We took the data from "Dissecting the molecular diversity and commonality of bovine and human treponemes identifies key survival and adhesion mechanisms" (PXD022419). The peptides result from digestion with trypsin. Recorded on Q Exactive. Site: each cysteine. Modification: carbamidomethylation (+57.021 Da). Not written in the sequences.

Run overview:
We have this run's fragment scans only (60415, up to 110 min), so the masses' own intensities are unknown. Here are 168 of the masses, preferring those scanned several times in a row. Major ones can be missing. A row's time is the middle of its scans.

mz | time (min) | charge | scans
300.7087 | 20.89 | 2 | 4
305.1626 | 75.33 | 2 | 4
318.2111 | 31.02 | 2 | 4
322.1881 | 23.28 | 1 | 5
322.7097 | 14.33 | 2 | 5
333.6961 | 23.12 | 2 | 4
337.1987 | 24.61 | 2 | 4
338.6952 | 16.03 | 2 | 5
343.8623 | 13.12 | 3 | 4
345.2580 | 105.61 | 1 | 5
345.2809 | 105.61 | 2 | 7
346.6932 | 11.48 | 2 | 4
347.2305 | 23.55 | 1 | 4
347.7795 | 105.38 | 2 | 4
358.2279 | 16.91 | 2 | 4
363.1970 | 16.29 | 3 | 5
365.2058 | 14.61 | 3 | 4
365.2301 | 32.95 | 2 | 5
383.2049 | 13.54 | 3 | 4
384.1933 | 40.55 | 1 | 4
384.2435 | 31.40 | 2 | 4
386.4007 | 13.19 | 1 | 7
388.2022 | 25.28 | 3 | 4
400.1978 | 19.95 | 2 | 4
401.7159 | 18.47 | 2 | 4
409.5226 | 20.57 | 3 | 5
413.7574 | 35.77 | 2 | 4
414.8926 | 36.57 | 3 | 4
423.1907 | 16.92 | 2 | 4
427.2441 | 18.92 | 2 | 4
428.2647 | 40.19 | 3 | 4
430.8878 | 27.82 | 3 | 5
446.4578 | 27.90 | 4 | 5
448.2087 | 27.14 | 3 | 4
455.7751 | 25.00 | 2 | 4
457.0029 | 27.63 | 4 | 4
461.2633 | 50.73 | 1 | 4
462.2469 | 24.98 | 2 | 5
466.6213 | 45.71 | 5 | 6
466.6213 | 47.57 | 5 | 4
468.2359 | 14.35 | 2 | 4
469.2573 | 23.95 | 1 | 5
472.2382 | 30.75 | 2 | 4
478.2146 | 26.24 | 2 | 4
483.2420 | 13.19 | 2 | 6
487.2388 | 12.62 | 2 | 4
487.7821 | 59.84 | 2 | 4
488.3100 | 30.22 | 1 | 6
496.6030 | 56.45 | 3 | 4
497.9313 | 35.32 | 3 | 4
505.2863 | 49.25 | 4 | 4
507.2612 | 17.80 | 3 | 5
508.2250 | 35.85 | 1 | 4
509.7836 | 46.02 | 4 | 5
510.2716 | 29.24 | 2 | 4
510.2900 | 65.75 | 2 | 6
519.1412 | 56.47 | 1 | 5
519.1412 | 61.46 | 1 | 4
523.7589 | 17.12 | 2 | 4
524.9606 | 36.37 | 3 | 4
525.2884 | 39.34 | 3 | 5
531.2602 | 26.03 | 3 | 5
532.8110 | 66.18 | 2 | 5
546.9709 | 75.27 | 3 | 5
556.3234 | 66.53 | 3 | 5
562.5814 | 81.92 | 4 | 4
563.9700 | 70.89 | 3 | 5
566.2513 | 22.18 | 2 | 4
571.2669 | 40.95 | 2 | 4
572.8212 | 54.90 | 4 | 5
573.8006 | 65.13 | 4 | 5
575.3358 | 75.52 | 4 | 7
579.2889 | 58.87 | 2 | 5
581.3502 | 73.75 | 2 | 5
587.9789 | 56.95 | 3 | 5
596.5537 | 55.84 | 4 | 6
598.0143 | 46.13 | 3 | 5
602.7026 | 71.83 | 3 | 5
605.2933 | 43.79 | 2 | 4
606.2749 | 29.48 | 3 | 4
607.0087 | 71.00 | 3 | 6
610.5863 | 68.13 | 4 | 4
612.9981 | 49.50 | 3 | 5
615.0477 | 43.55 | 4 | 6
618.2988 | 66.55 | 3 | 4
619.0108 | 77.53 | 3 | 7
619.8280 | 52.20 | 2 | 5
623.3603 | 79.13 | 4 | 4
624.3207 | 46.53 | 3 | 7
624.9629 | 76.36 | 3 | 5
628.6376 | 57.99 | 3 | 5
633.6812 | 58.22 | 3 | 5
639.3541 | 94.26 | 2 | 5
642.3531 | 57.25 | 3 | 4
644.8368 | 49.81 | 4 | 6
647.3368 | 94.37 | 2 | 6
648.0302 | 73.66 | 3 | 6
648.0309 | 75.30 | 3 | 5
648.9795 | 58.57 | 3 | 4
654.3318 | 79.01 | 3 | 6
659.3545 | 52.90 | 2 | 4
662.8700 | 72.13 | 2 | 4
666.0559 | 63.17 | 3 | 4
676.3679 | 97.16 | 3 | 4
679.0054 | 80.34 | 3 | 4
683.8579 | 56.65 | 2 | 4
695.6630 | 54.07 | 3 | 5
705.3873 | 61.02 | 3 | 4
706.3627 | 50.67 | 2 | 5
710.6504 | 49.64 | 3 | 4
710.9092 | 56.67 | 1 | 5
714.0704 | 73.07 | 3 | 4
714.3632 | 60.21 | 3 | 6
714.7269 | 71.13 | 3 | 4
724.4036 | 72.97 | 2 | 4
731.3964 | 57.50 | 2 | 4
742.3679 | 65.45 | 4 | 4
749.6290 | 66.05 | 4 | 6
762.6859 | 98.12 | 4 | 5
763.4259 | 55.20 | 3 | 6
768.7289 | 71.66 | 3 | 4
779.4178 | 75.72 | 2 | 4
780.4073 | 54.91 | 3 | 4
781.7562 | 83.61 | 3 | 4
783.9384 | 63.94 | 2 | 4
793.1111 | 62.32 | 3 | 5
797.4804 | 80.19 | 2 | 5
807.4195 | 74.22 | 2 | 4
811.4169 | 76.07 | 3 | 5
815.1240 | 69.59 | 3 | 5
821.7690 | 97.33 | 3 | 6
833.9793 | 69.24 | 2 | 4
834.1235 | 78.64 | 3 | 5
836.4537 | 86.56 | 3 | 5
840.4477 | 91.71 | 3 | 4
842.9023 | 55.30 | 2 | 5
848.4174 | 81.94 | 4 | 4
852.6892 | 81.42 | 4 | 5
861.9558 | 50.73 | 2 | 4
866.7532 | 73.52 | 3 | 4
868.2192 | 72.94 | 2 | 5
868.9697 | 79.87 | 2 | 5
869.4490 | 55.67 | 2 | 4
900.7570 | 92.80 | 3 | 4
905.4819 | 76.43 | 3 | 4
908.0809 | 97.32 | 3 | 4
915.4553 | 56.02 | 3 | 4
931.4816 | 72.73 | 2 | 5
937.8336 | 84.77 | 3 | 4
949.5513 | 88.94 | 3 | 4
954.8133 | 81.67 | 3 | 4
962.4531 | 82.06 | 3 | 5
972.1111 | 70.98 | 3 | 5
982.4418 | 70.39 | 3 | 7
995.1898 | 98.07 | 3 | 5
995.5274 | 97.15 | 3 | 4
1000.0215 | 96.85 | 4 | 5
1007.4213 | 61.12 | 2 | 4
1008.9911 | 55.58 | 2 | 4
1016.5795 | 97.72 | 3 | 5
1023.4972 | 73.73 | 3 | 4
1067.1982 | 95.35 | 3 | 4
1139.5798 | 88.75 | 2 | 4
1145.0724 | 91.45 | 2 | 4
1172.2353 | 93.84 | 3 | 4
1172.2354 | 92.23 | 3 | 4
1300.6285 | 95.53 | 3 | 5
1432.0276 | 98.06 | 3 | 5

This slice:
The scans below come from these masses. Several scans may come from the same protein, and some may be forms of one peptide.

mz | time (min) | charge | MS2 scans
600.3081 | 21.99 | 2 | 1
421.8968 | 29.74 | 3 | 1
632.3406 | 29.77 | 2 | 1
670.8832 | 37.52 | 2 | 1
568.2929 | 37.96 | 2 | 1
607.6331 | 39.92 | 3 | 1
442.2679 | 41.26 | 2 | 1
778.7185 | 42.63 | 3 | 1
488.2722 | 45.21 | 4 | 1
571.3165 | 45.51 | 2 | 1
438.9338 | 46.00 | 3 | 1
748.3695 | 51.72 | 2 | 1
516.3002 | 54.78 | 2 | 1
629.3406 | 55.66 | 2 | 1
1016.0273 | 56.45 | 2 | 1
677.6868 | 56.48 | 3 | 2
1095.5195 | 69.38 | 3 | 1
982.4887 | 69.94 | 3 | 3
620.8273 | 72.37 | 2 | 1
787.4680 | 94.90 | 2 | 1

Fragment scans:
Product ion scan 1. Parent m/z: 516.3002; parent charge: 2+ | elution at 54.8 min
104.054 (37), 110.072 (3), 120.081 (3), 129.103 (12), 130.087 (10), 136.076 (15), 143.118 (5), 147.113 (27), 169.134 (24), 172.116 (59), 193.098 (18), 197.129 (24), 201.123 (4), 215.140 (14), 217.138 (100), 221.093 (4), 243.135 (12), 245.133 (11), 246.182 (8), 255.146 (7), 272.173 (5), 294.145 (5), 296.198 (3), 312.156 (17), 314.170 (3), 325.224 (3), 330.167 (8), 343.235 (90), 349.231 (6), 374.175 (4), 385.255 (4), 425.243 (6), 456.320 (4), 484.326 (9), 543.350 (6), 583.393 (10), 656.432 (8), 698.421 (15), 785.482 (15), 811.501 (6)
Fragment matches: y2 272.173, y3 385.255, y4 484.326, y5 583.393, y6 698.421, y7 811.501, b2 221.093, y2-17 255.146, a2 193.098, immonium Y 136.076
Rank 1: GYIDVVLPR
Posterior probability: 0.99
Probably mixed in: MIEISIPVK (2+, m/z 515.31): y1 147.113, b2 245.133, y2 246.182, y3 343.235, b3 374.175, y4 456.320, y5 543.350, y6 656.432, y7 785.482

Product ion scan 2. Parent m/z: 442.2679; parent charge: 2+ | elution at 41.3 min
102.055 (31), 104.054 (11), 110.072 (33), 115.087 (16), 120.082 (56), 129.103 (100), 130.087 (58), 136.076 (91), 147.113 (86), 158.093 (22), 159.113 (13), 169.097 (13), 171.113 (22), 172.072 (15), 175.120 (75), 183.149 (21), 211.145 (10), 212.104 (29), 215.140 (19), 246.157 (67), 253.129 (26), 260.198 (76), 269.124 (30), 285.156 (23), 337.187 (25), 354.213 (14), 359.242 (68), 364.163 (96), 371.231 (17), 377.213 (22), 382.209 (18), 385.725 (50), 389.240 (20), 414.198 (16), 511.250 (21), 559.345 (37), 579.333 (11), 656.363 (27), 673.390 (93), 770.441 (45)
Fragment matches: y1 147.113, y2 260.198, y3 389.240, y5 559.345, y6 673.390, y7 770.441, y7^2 385.725, b2 211.145, b4 382.209, y1-18 129.103, y1-17 130.087, y3-18 371.231, y6-17 656.363, y7-17^2 377.213, a2 183.149, a4 354.213, PNG internal 269.124, NGL internal 285.156, NGLE internal 414.198, PNGLE internal 511.250, immonium E 102.055
Rank 1: LPNGLELK
Posterior probability: 0.99

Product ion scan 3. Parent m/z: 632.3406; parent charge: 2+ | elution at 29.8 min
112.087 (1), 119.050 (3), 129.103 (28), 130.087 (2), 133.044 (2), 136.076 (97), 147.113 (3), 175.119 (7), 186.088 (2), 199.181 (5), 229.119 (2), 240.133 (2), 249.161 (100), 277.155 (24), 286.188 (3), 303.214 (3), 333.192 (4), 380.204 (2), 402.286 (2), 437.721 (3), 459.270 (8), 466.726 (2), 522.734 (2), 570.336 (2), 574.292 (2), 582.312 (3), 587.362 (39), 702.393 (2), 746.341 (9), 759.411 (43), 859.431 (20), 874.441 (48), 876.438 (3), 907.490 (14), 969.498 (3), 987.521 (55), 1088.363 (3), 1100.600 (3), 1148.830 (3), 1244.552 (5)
Fragment matches: y1 147.113, y2 303.214, y3 402.286, y5 587.362, y6 702.393, y7 759.411, y7^2 380.204, y8 874.441, y8^2 437.721, y9 987.521, y10 1100.600, b2 277.155, y1-18 129.103, y1-17 130.087, y2-17 286.188, y5-17 570.336, y9-18 969.498, a2 249.161, GQ internal 186.088, ID internal 229.119, immonium R-17 112.087, immonium Y 136.076
Rank 1: YIIDGDGQVRK
Posterior probability: 0.99

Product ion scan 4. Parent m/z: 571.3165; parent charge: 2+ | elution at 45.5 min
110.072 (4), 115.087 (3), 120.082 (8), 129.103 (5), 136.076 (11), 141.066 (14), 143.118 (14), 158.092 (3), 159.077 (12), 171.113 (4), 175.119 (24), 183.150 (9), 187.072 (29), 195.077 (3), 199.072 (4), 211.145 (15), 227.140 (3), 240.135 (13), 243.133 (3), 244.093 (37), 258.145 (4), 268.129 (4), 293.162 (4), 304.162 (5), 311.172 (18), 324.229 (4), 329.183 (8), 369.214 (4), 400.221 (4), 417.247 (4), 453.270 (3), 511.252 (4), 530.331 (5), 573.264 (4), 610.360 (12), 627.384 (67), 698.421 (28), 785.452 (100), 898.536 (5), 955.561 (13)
Fragment matches: y1 175.119, y2 304.162, y3 417.247, y4 530.331, y5 627.384, y6 698.421, y7 785.452, y8 898.536, y9 955.561, b2 187.072, b3 244.093, y1-17 158.092, y3-17 400.221, y5-17 610.360, a2 159.077, GL-28 internal 143.118, GL internal 171.113, PL-28 internal 183.150, PL internal 211.145, GLS-18 internal 240.135, IE internal 243.133, GLS internal 258.145, PLI internal 324.229, GLSA internal 329.183, LSAP internal 369.214, PLIE internal 453.270
Rank 1: ADGLSAPLIER
Posterior probability: 0.99

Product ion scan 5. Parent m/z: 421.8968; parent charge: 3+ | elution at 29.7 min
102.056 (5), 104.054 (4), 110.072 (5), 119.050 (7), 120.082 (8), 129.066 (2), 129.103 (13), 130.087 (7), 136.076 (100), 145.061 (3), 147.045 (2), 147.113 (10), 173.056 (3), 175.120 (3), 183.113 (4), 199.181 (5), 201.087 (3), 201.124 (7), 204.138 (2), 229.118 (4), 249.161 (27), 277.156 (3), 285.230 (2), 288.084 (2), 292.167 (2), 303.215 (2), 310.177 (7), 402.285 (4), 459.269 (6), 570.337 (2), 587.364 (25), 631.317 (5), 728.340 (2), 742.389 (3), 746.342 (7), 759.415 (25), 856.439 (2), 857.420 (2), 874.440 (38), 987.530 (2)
The same neutral mass as scan 3, at another charge and at about the same time. Recurring here: that scan's b2, y1, y2, y3, y5, y7, y8 and y9.
Fragment matches: y1 147.113, y2 303.215, y3 402.285, y5 587.364, y7 759.415, y8 874.440, y9 987.530, b2 277.156, y1-18 129.103, y1-17 130.087, y5-17 570.337, y7-17 742.389, y8-17 857.420, a2 249.161, DG-28 internal 145.061, DG internal 173.056, ID-28 internal 201.124, ID internal 229.118, DGD internal 288.084, immonium Y 136.076
Rank 1: YIIDGDGQVRK
Posterior probability: 0.99

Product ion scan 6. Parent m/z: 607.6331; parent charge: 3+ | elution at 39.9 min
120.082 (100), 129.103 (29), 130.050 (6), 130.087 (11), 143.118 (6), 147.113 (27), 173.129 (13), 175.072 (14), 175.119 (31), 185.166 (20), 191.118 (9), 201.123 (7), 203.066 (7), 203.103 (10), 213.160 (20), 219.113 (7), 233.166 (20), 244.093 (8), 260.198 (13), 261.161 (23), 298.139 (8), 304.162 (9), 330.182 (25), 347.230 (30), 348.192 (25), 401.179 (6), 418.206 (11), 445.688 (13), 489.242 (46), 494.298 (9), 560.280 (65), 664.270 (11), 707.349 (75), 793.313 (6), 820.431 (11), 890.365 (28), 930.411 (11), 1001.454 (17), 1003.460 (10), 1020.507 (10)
Fragment matches: y1 175.119, y2 304.162, y3 418.206, y4 489.242, y5 560.280, y6 707.349, y7 820.431, y9 1020.507, b2 203.066, b8 930.411, b9 1001.454, y3-17 401.179, b3-18 298.139, a2 175.072, SL-28 internal 173.129, FA-28 internal 191.118, SL internal 201.123, FA internal 219.113, IF-28 internal 233.166, EN internal 244.093, IF internal 261.161, immonium F 120.082
Rank 1: DSLENNKEAIFAANER
Posterior probability: 0.99

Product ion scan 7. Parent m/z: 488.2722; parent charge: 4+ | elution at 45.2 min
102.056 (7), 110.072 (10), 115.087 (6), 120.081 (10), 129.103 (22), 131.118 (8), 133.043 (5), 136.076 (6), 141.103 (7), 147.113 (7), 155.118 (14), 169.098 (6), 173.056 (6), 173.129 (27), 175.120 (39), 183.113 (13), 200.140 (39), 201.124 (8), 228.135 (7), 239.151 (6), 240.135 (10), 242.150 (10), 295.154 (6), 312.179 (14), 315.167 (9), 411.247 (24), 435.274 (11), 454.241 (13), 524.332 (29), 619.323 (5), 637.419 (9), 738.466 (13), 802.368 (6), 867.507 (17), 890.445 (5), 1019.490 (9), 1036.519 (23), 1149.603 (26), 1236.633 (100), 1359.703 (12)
Fragment matches: y1 175.120, y2 312.179, y3 411.247, y4 524.332, y5 637.419, y6 738.466, y7 867.507, b2 242.150, y2-17 295.154, PAA internal 240.135, immonium E 102.056, immonium H 110.072, immonium C(cam) 133.043
Rank 1: LQKPAACNSIETLLVHR
Posterior probability: 0.99
Probably mixed in: NLSIENSRDFLR (3+, m/z 488.59): b2 228.135, b3 315.167, y3 435.274, y8 1036.519, y9 1149.603, y10 1236.633

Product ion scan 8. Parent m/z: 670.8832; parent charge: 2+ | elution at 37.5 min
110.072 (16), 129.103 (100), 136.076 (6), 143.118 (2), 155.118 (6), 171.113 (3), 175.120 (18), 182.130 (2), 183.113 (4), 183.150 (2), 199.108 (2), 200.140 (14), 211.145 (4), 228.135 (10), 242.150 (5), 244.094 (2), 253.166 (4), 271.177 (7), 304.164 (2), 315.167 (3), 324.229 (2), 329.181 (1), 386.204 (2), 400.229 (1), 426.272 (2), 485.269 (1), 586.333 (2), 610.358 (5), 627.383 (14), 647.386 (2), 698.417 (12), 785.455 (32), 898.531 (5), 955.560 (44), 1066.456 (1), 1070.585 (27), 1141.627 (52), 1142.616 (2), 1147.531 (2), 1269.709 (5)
Compared with scan 4, the neutral mass is about 199.13 Da heavier. Recurring here: that scan's y1, y2, y5, y6, y7, y8 and y9. Shifted by that mass: scan 4's b2 to 386.204 (b4 here).
Fragment matches: y1 175.120, y2 304.164, y5 627.383, y6 698.417, y7 785.455, y8 898.531, y9 955.560, y10 1070.585, y11 1141.627, y12 1269.709, b2 200.140, b3 271.177, b4 386.204, y5-17 610.358, b2-18 182.130, b2-17 183.113, b3-18 253.166, GL-28 internal 143.118, GL internal 171.113, PL-28 internal 183.150, PL internal 211.145, ADG internal 244.094, KAD internal 315.167, PLI internal 324.229, GLSA internal 329.181
Rank 1: AKADGLSAPLIER
Posterior probability: 0.99

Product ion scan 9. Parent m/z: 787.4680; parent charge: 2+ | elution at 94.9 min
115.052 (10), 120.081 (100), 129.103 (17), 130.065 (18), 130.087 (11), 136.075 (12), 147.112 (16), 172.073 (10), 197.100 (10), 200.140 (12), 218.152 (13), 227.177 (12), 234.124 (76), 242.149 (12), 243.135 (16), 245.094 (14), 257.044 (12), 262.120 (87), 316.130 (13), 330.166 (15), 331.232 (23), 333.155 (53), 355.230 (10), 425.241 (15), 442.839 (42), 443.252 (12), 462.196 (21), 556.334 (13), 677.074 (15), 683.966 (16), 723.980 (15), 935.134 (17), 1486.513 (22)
Fragment matches: y1 147.112, y2 218.152, y3 331.232, b2 262.120, b3 333.155, b4 462.196, y1-18 129.103, y1-17 130.087, y2-18 200.140, y5-17 556.334, b2-17 245.094, b3-17 316.130, a2 234.124, EI internal 243.135, SLE internal 330.166, LSLE internal 443.252, immonium F 120.081
Rank 1: NFAEILLSLEILAK
Posterior probability: 0.90

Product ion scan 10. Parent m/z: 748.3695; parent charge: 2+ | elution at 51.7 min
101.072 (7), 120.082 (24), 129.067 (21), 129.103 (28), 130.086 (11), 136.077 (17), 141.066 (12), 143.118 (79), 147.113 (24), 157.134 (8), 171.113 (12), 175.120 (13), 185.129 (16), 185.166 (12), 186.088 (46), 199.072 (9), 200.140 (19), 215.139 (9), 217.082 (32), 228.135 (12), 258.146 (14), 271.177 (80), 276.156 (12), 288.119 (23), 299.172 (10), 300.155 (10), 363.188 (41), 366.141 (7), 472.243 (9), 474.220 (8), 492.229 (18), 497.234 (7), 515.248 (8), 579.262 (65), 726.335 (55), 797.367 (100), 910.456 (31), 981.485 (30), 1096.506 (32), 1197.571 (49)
Fragment matches: y1 147.113, y2 276.156, y3 363.188, y4 492.229, y5 579.262, y6 726.335, y7 797.367, y8 910.456, y9 981.485, y10 1096.506, y11 1197.571, b2 129.067, b3 186.088, b4 299.172, b6 515.248, y1-18 129.103, y1-17 130.086, y2-18 258.146, y4-18 474.220, b6-18 497.234, a2 101.072, a4 271.177, GI-28 internal 143.118, AI-28 internal 157.134, GI internal 171.113, AI internal 185.129, TD-18 internal 199.072, IT internal 215.139, TD internal 217.082, GGI internal 228.135, TDA internal 288.119, DAI internal 300.155, immonium F 120.082
Rank 1: AGGITDAIAFSESEK
Posterior probability: 0.99

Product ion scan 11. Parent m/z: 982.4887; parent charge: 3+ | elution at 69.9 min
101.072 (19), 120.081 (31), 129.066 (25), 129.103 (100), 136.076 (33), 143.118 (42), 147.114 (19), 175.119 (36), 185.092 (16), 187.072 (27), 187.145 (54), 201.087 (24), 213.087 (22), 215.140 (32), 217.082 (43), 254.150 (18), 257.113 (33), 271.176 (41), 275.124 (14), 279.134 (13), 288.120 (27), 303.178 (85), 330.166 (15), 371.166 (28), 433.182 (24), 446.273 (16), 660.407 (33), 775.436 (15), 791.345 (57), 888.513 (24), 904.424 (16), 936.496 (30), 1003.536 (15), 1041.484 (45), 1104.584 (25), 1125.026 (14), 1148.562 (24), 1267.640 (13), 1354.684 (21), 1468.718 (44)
Fragment matches: y1 175.119, y4 446.273, y6 660.407, y7 775.436, y8 888.513, y9 1003.536, y10 1104.584, y11 1267.640, y12 1354.684, y13 1468.718, b2 129.066, y5-18^2 271.176, a2 101.072, TDA internal 288.120, ITD internal 330.166, immonium F 120.081, immonium Y 136.076
Rank 1: AGGITDAIAFSESEKNSYTDIDTILSAR
Posterior probability: 0.90

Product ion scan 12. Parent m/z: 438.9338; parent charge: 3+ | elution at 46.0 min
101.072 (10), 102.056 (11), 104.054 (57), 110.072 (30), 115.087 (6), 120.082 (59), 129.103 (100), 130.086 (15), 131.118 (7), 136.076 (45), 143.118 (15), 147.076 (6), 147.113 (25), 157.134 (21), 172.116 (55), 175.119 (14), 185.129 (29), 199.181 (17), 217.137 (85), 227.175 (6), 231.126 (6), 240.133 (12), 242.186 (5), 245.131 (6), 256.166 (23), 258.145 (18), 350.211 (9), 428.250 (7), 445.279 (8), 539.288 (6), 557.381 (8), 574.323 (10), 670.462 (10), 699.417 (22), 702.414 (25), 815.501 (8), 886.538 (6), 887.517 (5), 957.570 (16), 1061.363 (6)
Fragment matches: y1 147.113, y4 445.279, y5 574.323, y6 702.414, y7 815.501, y8 886.538, y9 957.570, b2 245.131, y1-18 129.103, y1-17 130.086, y2-17 258.145, y4-17 428.250, a2 217.137, IAA internal 256.166, immonium Q 101.072, immonium E 102.056, immonium M 104.054
Rank 1: MIIAAIKEGLQK
Posterior probability: 0.99

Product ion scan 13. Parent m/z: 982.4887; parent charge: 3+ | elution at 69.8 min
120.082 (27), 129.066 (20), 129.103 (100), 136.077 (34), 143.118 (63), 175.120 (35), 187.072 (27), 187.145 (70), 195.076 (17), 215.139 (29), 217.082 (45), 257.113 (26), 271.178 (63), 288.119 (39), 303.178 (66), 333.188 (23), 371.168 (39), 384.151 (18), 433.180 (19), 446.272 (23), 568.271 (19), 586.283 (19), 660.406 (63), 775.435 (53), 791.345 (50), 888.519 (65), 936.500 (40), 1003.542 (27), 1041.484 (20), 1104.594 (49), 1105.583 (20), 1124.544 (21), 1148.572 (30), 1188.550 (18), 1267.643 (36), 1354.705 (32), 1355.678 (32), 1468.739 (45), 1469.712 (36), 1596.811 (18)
Same precursor as scan 11 and at about the same time. Shared peaks include that scan's y6, y7, y8, y9, y10, y11, y12 and y13.
Fragment matches: y1 175.120, y3 333.188, y4 446.272, y6 660.406, y7 775.435, y8 888.519, y9 1003.542, y10 1104.594, y11 1267.643, y12 1354.705, y13 1468.739, y14 1596.811, b2 129.066, b7 586.283, y5-18^2 271.178, b7-18 568.271, DA internal 187.072, IT-28 internal 187.145, IT internal 215.139, TD internal 217.082, TDA internal 288.119, immonium F 120.082, immonium Y 136.077
Rank 1: AGGITDAIAFSESEKNSYTDIDTILSAR
Posterior probability: 0.99

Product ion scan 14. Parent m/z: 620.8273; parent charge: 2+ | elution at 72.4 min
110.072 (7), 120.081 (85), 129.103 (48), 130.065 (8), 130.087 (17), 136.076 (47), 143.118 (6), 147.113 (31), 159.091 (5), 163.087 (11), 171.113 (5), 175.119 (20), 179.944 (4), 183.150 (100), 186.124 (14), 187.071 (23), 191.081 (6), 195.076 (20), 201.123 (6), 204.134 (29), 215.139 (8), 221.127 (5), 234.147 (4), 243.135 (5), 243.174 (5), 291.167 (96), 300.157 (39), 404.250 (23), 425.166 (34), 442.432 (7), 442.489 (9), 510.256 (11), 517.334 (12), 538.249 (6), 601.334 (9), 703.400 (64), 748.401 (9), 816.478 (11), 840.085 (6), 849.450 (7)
Fragment matches: y1 147.113, y2 204.134, y3 291.167, y4 404.250, y5 517.334, y7 703.400, y8 816.478, b4 425.166, b5 538.249, y1-18 129.103, y1-17 130.087, y2-18 186.124, b2-18 195.076, a5 510.256, IGE internal 300.157
Rank 1: (-17.03)-QTDPIGELISGK
Posterior probability: 0.98

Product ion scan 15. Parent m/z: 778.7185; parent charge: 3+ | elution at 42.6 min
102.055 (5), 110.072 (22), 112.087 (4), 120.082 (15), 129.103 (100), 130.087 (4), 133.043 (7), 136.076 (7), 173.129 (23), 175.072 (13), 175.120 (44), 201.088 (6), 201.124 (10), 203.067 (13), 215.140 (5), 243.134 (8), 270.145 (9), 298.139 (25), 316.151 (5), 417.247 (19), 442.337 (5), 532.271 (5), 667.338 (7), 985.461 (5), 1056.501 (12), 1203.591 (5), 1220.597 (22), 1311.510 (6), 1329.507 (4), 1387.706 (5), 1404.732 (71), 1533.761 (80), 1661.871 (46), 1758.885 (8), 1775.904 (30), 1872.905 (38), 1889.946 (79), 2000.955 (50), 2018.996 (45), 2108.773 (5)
Against scan 6, the neutral mass is about 513.26 Da heavier. The peaks in common include scan 6's b2 and y1. Moved by the same mass: that scan's y6 to 1220.597 (y10 here), y9 to 1533.761 (y13 here).
Fragment matches: y1 175.120, y3 417.247, y4 532.271, y10 1220.597, y11^2 667.338, y12 1404.732, y13 1533.761, y14 1661.871, y15 1775.904, y16 1889.946, y17 2018.996, b2 203.067, b3 316.151, y8-17 985.461, y9-17 1056.501, y10-17 1203.591, y12-17 1387.706, y15-17 1758.885, y16-17 1872.905, y17-18 2000.955, b3-18 298.139, a2 175.072, SL-28 internal 173.129, EA internal 201.088, SL internal 201.124, LE-28 internal 215.140, LE internal 243.134, immonium E 102.055, immonium R-17 112.087, immonium F 120.082
Rank 1: DSLENNKEAIFAANERDIER
Posterior probability: 0.99

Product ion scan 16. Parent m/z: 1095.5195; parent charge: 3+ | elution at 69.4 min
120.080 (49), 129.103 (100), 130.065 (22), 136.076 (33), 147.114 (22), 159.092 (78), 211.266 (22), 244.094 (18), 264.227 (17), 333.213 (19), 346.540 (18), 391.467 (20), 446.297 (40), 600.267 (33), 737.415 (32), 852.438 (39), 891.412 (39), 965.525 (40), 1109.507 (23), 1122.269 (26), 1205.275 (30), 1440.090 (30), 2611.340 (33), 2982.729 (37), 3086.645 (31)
Fragment matches: y1 147.114, y3 333.213, y4 446.297, y6 737.415, y7 852.438, y8 965.525, b8 891.412, b10 1109.507, y1-18 129.103, immonium F 120.080, immonium Y 136.076, immonium W 159.092
Rank 1: KYPDSSNVFAANETSWETEYLDYQLSVK
Posterior probability: 0.90

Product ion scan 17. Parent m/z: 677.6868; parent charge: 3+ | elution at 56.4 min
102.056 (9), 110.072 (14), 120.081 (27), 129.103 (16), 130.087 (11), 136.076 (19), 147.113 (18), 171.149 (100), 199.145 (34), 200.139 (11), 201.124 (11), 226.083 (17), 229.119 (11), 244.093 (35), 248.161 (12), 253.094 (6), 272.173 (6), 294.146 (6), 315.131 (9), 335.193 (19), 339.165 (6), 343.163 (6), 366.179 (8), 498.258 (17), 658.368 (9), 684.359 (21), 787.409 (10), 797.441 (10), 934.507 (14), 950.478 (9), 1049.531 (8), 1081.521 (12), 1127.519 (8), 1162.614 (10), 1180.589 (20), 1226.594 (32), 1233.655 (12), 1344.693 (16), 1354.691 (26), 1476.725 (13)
Fragment matches: y1 147.113, y2 248.161, y3 335.193, y4 498.258, y6 684.359, y7 797.441, y8 934.507, y9 1049.531, y10 1162.614, y11 1233.655, y13 1476.725, b2 199.145, y1-18 129.103, y1-17 130.087, y12-17 1344.693, a2 171.149, IS internal 201.124, EN-18 internal 226.083, VE internal 229.119, EN internal 244.093, DH internal 253.094, DQA internal 315.131, VEN internal 343.163, LDH internal 366.179, immonium E 102.056, immonium H 110.072, immonium Y 136.076
Rank 1: VVENIDQALDHISVYSTK
Posterior probability: 0.99

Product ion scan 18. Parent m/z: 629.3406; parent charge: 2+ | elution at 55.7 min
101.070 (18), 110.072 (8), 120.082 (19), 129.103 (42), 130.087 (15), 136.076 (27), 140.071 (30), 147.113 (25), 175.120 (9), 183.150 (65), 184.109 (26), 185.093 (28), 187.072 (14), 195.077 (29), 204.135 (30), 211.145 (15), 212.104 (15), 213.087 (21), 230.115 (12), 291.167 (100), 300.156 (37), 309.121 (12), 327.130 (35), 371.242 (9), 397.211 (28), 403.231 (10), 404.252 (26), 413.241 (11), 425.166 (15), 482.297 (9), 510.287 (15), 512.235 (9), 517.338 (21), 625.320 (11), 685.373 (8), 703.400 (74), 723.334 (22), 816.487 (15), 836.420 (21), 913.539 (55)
Against scan 14, the neutral mass is about 17.03 Da heavier. Recurring here: scan 14's y1, y2, y3, y4, y5, y7 and y8.
Fragment matches: y1 147.113, y2 204.135, y3 291.167, y4 404.252, y5 517.338, y7 703.400, y8 816.487, y9 913.539, b2 230.115, y1-18 129.103, y1-17 130.087, b2-18 212.104, b2-17 213.087, b3-18 327.130, b4-17 425.166, b7-18 723.334, b8-18 836.420, a1 101.070, PI-28 internal 183.150, GE internal 187.072, PI internal 211.145, IGE internal 300.156, PIGE internal 397.211, IGEL internal 413.241
Rank 1: QTDPIGELISGK
Posterior probability: 0.99

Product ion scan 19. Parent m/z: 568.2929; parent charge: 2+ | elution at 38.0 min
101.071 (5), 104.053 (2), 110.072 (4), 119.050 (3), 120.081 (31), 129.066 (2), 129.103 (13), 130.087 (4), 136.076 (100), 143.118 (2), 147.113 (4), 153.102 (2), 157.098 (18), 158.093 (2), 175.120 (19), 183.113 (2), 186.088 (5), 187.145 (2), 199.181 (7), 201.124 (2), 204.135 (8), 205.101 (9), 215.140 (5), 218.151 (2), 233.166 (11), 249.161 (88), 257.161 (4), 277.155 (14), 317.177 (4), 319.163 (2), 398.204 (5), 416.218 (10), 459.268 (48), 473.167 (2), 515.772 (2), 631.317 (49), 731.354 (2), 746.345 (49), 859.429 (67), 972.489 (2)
Against scan 3, the neutral mass is about 128.10 Da lighter. Shared peaks include scan 3's b2. Shifted by that mass: scan 3's y2 to 175.120 (y1 here), y5 to 459.268 (y4 here), y7 to 631.317 (y6 here), y8 to 746.345 (y7 here), y9 to 859.429 (y8 here).
Fragment matches: y1 175.120, y4 459.268, y6 631.317, y7 746.345, y8 859.429, b2 277.155, y1-17 158.093, y2-17 257.161, a2 249.161, GQ internal 186.088, immonium Q 101.071, immonium Y 136.076
Rank 1: YIIDGDGQVR
Posterior probability: 0.98

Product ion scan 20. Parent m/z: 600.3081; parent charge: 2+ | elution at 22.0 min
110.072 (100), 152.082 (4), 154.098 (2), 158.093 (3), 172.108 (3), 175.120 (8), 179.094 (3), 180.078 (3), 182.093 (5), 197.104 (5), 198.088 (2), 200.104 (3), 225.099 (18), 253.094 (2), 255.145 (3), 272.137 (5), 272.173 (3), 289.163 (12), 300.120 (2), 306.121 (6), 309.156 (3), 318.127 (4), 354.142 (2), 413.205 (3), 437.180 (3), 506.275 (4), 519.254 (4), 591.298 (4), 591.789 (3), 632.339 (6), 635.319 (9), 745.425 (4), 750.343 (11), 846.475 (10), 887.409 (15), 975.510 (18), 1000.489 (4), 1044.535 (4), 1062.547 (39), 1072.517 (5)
Fragment matches: y1 175.120, y2 289.163, y4 519.254, y5 632.339, y6 745.425, y7 846.475, y8 975.510, y9 1062.547, b2 225.099, b3 354.142, y1-17 158.093, y2-17 272.137, y9-18 1044.535, b4-18 437.180, a2 197.104, p-18^2 591.298, p-17^2 591.789, immonium H 110.072
Rank 1: HSETIITENR
Posterior probability: 0.99
Probably mixed in: QAIHDEAYPR (2+, m/z 600.30): b2 200.104, y2 272.173, y4 506.275, y5 635.319, y6 750.343, y7 887.409, y8 1000.489

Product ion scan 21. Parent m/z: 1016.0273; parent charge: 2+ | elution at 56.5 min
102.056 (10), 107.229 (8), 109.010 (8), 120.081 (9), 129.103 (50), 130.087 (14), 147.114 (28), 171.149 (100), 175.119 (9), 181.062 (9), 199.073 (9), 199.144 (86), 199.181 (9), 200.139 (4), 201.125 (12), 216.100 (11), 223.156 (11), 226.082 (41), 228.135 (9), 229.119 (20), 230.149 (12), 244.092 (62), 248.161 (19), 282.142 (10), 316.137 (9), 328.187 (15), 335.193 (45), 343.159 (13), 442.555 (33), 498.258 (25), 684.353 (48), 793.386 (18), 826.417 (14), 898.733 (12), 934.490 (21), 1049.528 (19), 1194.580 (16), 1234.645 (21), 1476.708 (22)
Same neutral mass as scan 17, at another charge and at about the same time. Recurring here: scan 17's b2, y1, y2, y3, y4, y6, y8 and y9.
Fragment matches: y1 147.114, y2 248.161, y3 335.193, y4 498.258, y6 684.353, y8 934.490, y9 1049.528, b2 199.144, b3 328.187, y1-18 129.103, y1-17 130.087, y2-18 230.149, a2 171.149, NI-28 internal 200.139, IS internal 201.125, EN-28 internal 216.100, EN-18 internal 226.082, NI internal 228.135, VE internal 229.119, EN internal 244.092, VEN internal 343.159, immonium E 102.056
Rank 1: VVENIDQALDHISVYSTK
Posterior probability: 0.99

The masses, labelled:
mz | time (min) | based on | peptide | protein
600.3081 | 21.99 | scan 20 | HSETIITENR | proA
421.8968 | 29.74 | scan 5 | YIIDGDGQVRK | proA
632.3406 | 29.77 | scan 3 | YIIDGDGQVRK | proA
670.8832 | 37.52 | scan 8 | AKADGLSAPLIER | proA
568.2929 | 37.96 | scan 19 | YIIDGDGQVR | proA
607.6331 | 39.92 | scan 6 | DSLENNKEAIFAANER | proA
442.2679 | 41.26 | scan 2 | LPNGLELK | proA
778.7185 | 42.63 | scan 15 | DSLENNKEAIFAANERDIER | proA
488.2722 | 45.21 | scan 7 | LQKPAACNSIETLLVHR | proA
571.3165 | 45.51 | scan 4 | ADGLSAPLIER | proA
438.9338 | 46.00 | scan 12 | MIIAAIKEGLQK | proA
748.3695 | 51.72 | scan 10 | AGGITDAIAFSESEK | proA
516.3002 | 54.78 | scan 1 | GYIDVVLPR | proA
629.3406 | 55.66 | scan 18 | QTDPIGELISGK | proA
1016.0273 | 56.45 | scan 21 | VVENIDQALDHISVYSTK | proA
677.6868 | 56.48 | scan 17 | VVENIDQALDHISVYSTK | proA
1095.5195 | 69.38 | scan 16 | KYPDSSNVFAANETSWETEYLDYQLSVK | proA
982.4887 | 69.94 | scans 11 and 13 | AGGITDAIAFSESEKNSYTDIDTILSAR | proA
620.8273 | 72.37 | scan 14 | (-17.03)-QTDPIGELISGK | proA
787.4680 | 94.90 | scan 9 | NFAEILLSLEILAK | proA

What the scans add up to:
- Scans 1, 2, 3, 4, 5, 6, 7, 8, 9, 10, 11, 12, 13, 14, 15, 16, 17, 18, 19, 20 and 21: 17 peptides of Gamma-glutamyl phosphate reductase (proA, A0A0B7GY54, Treponema phagedenis). These scans cover residues 32-64, 71-96, 98-105, 153-201, 248-264, 305-360 and 418-428 of its 428 residues.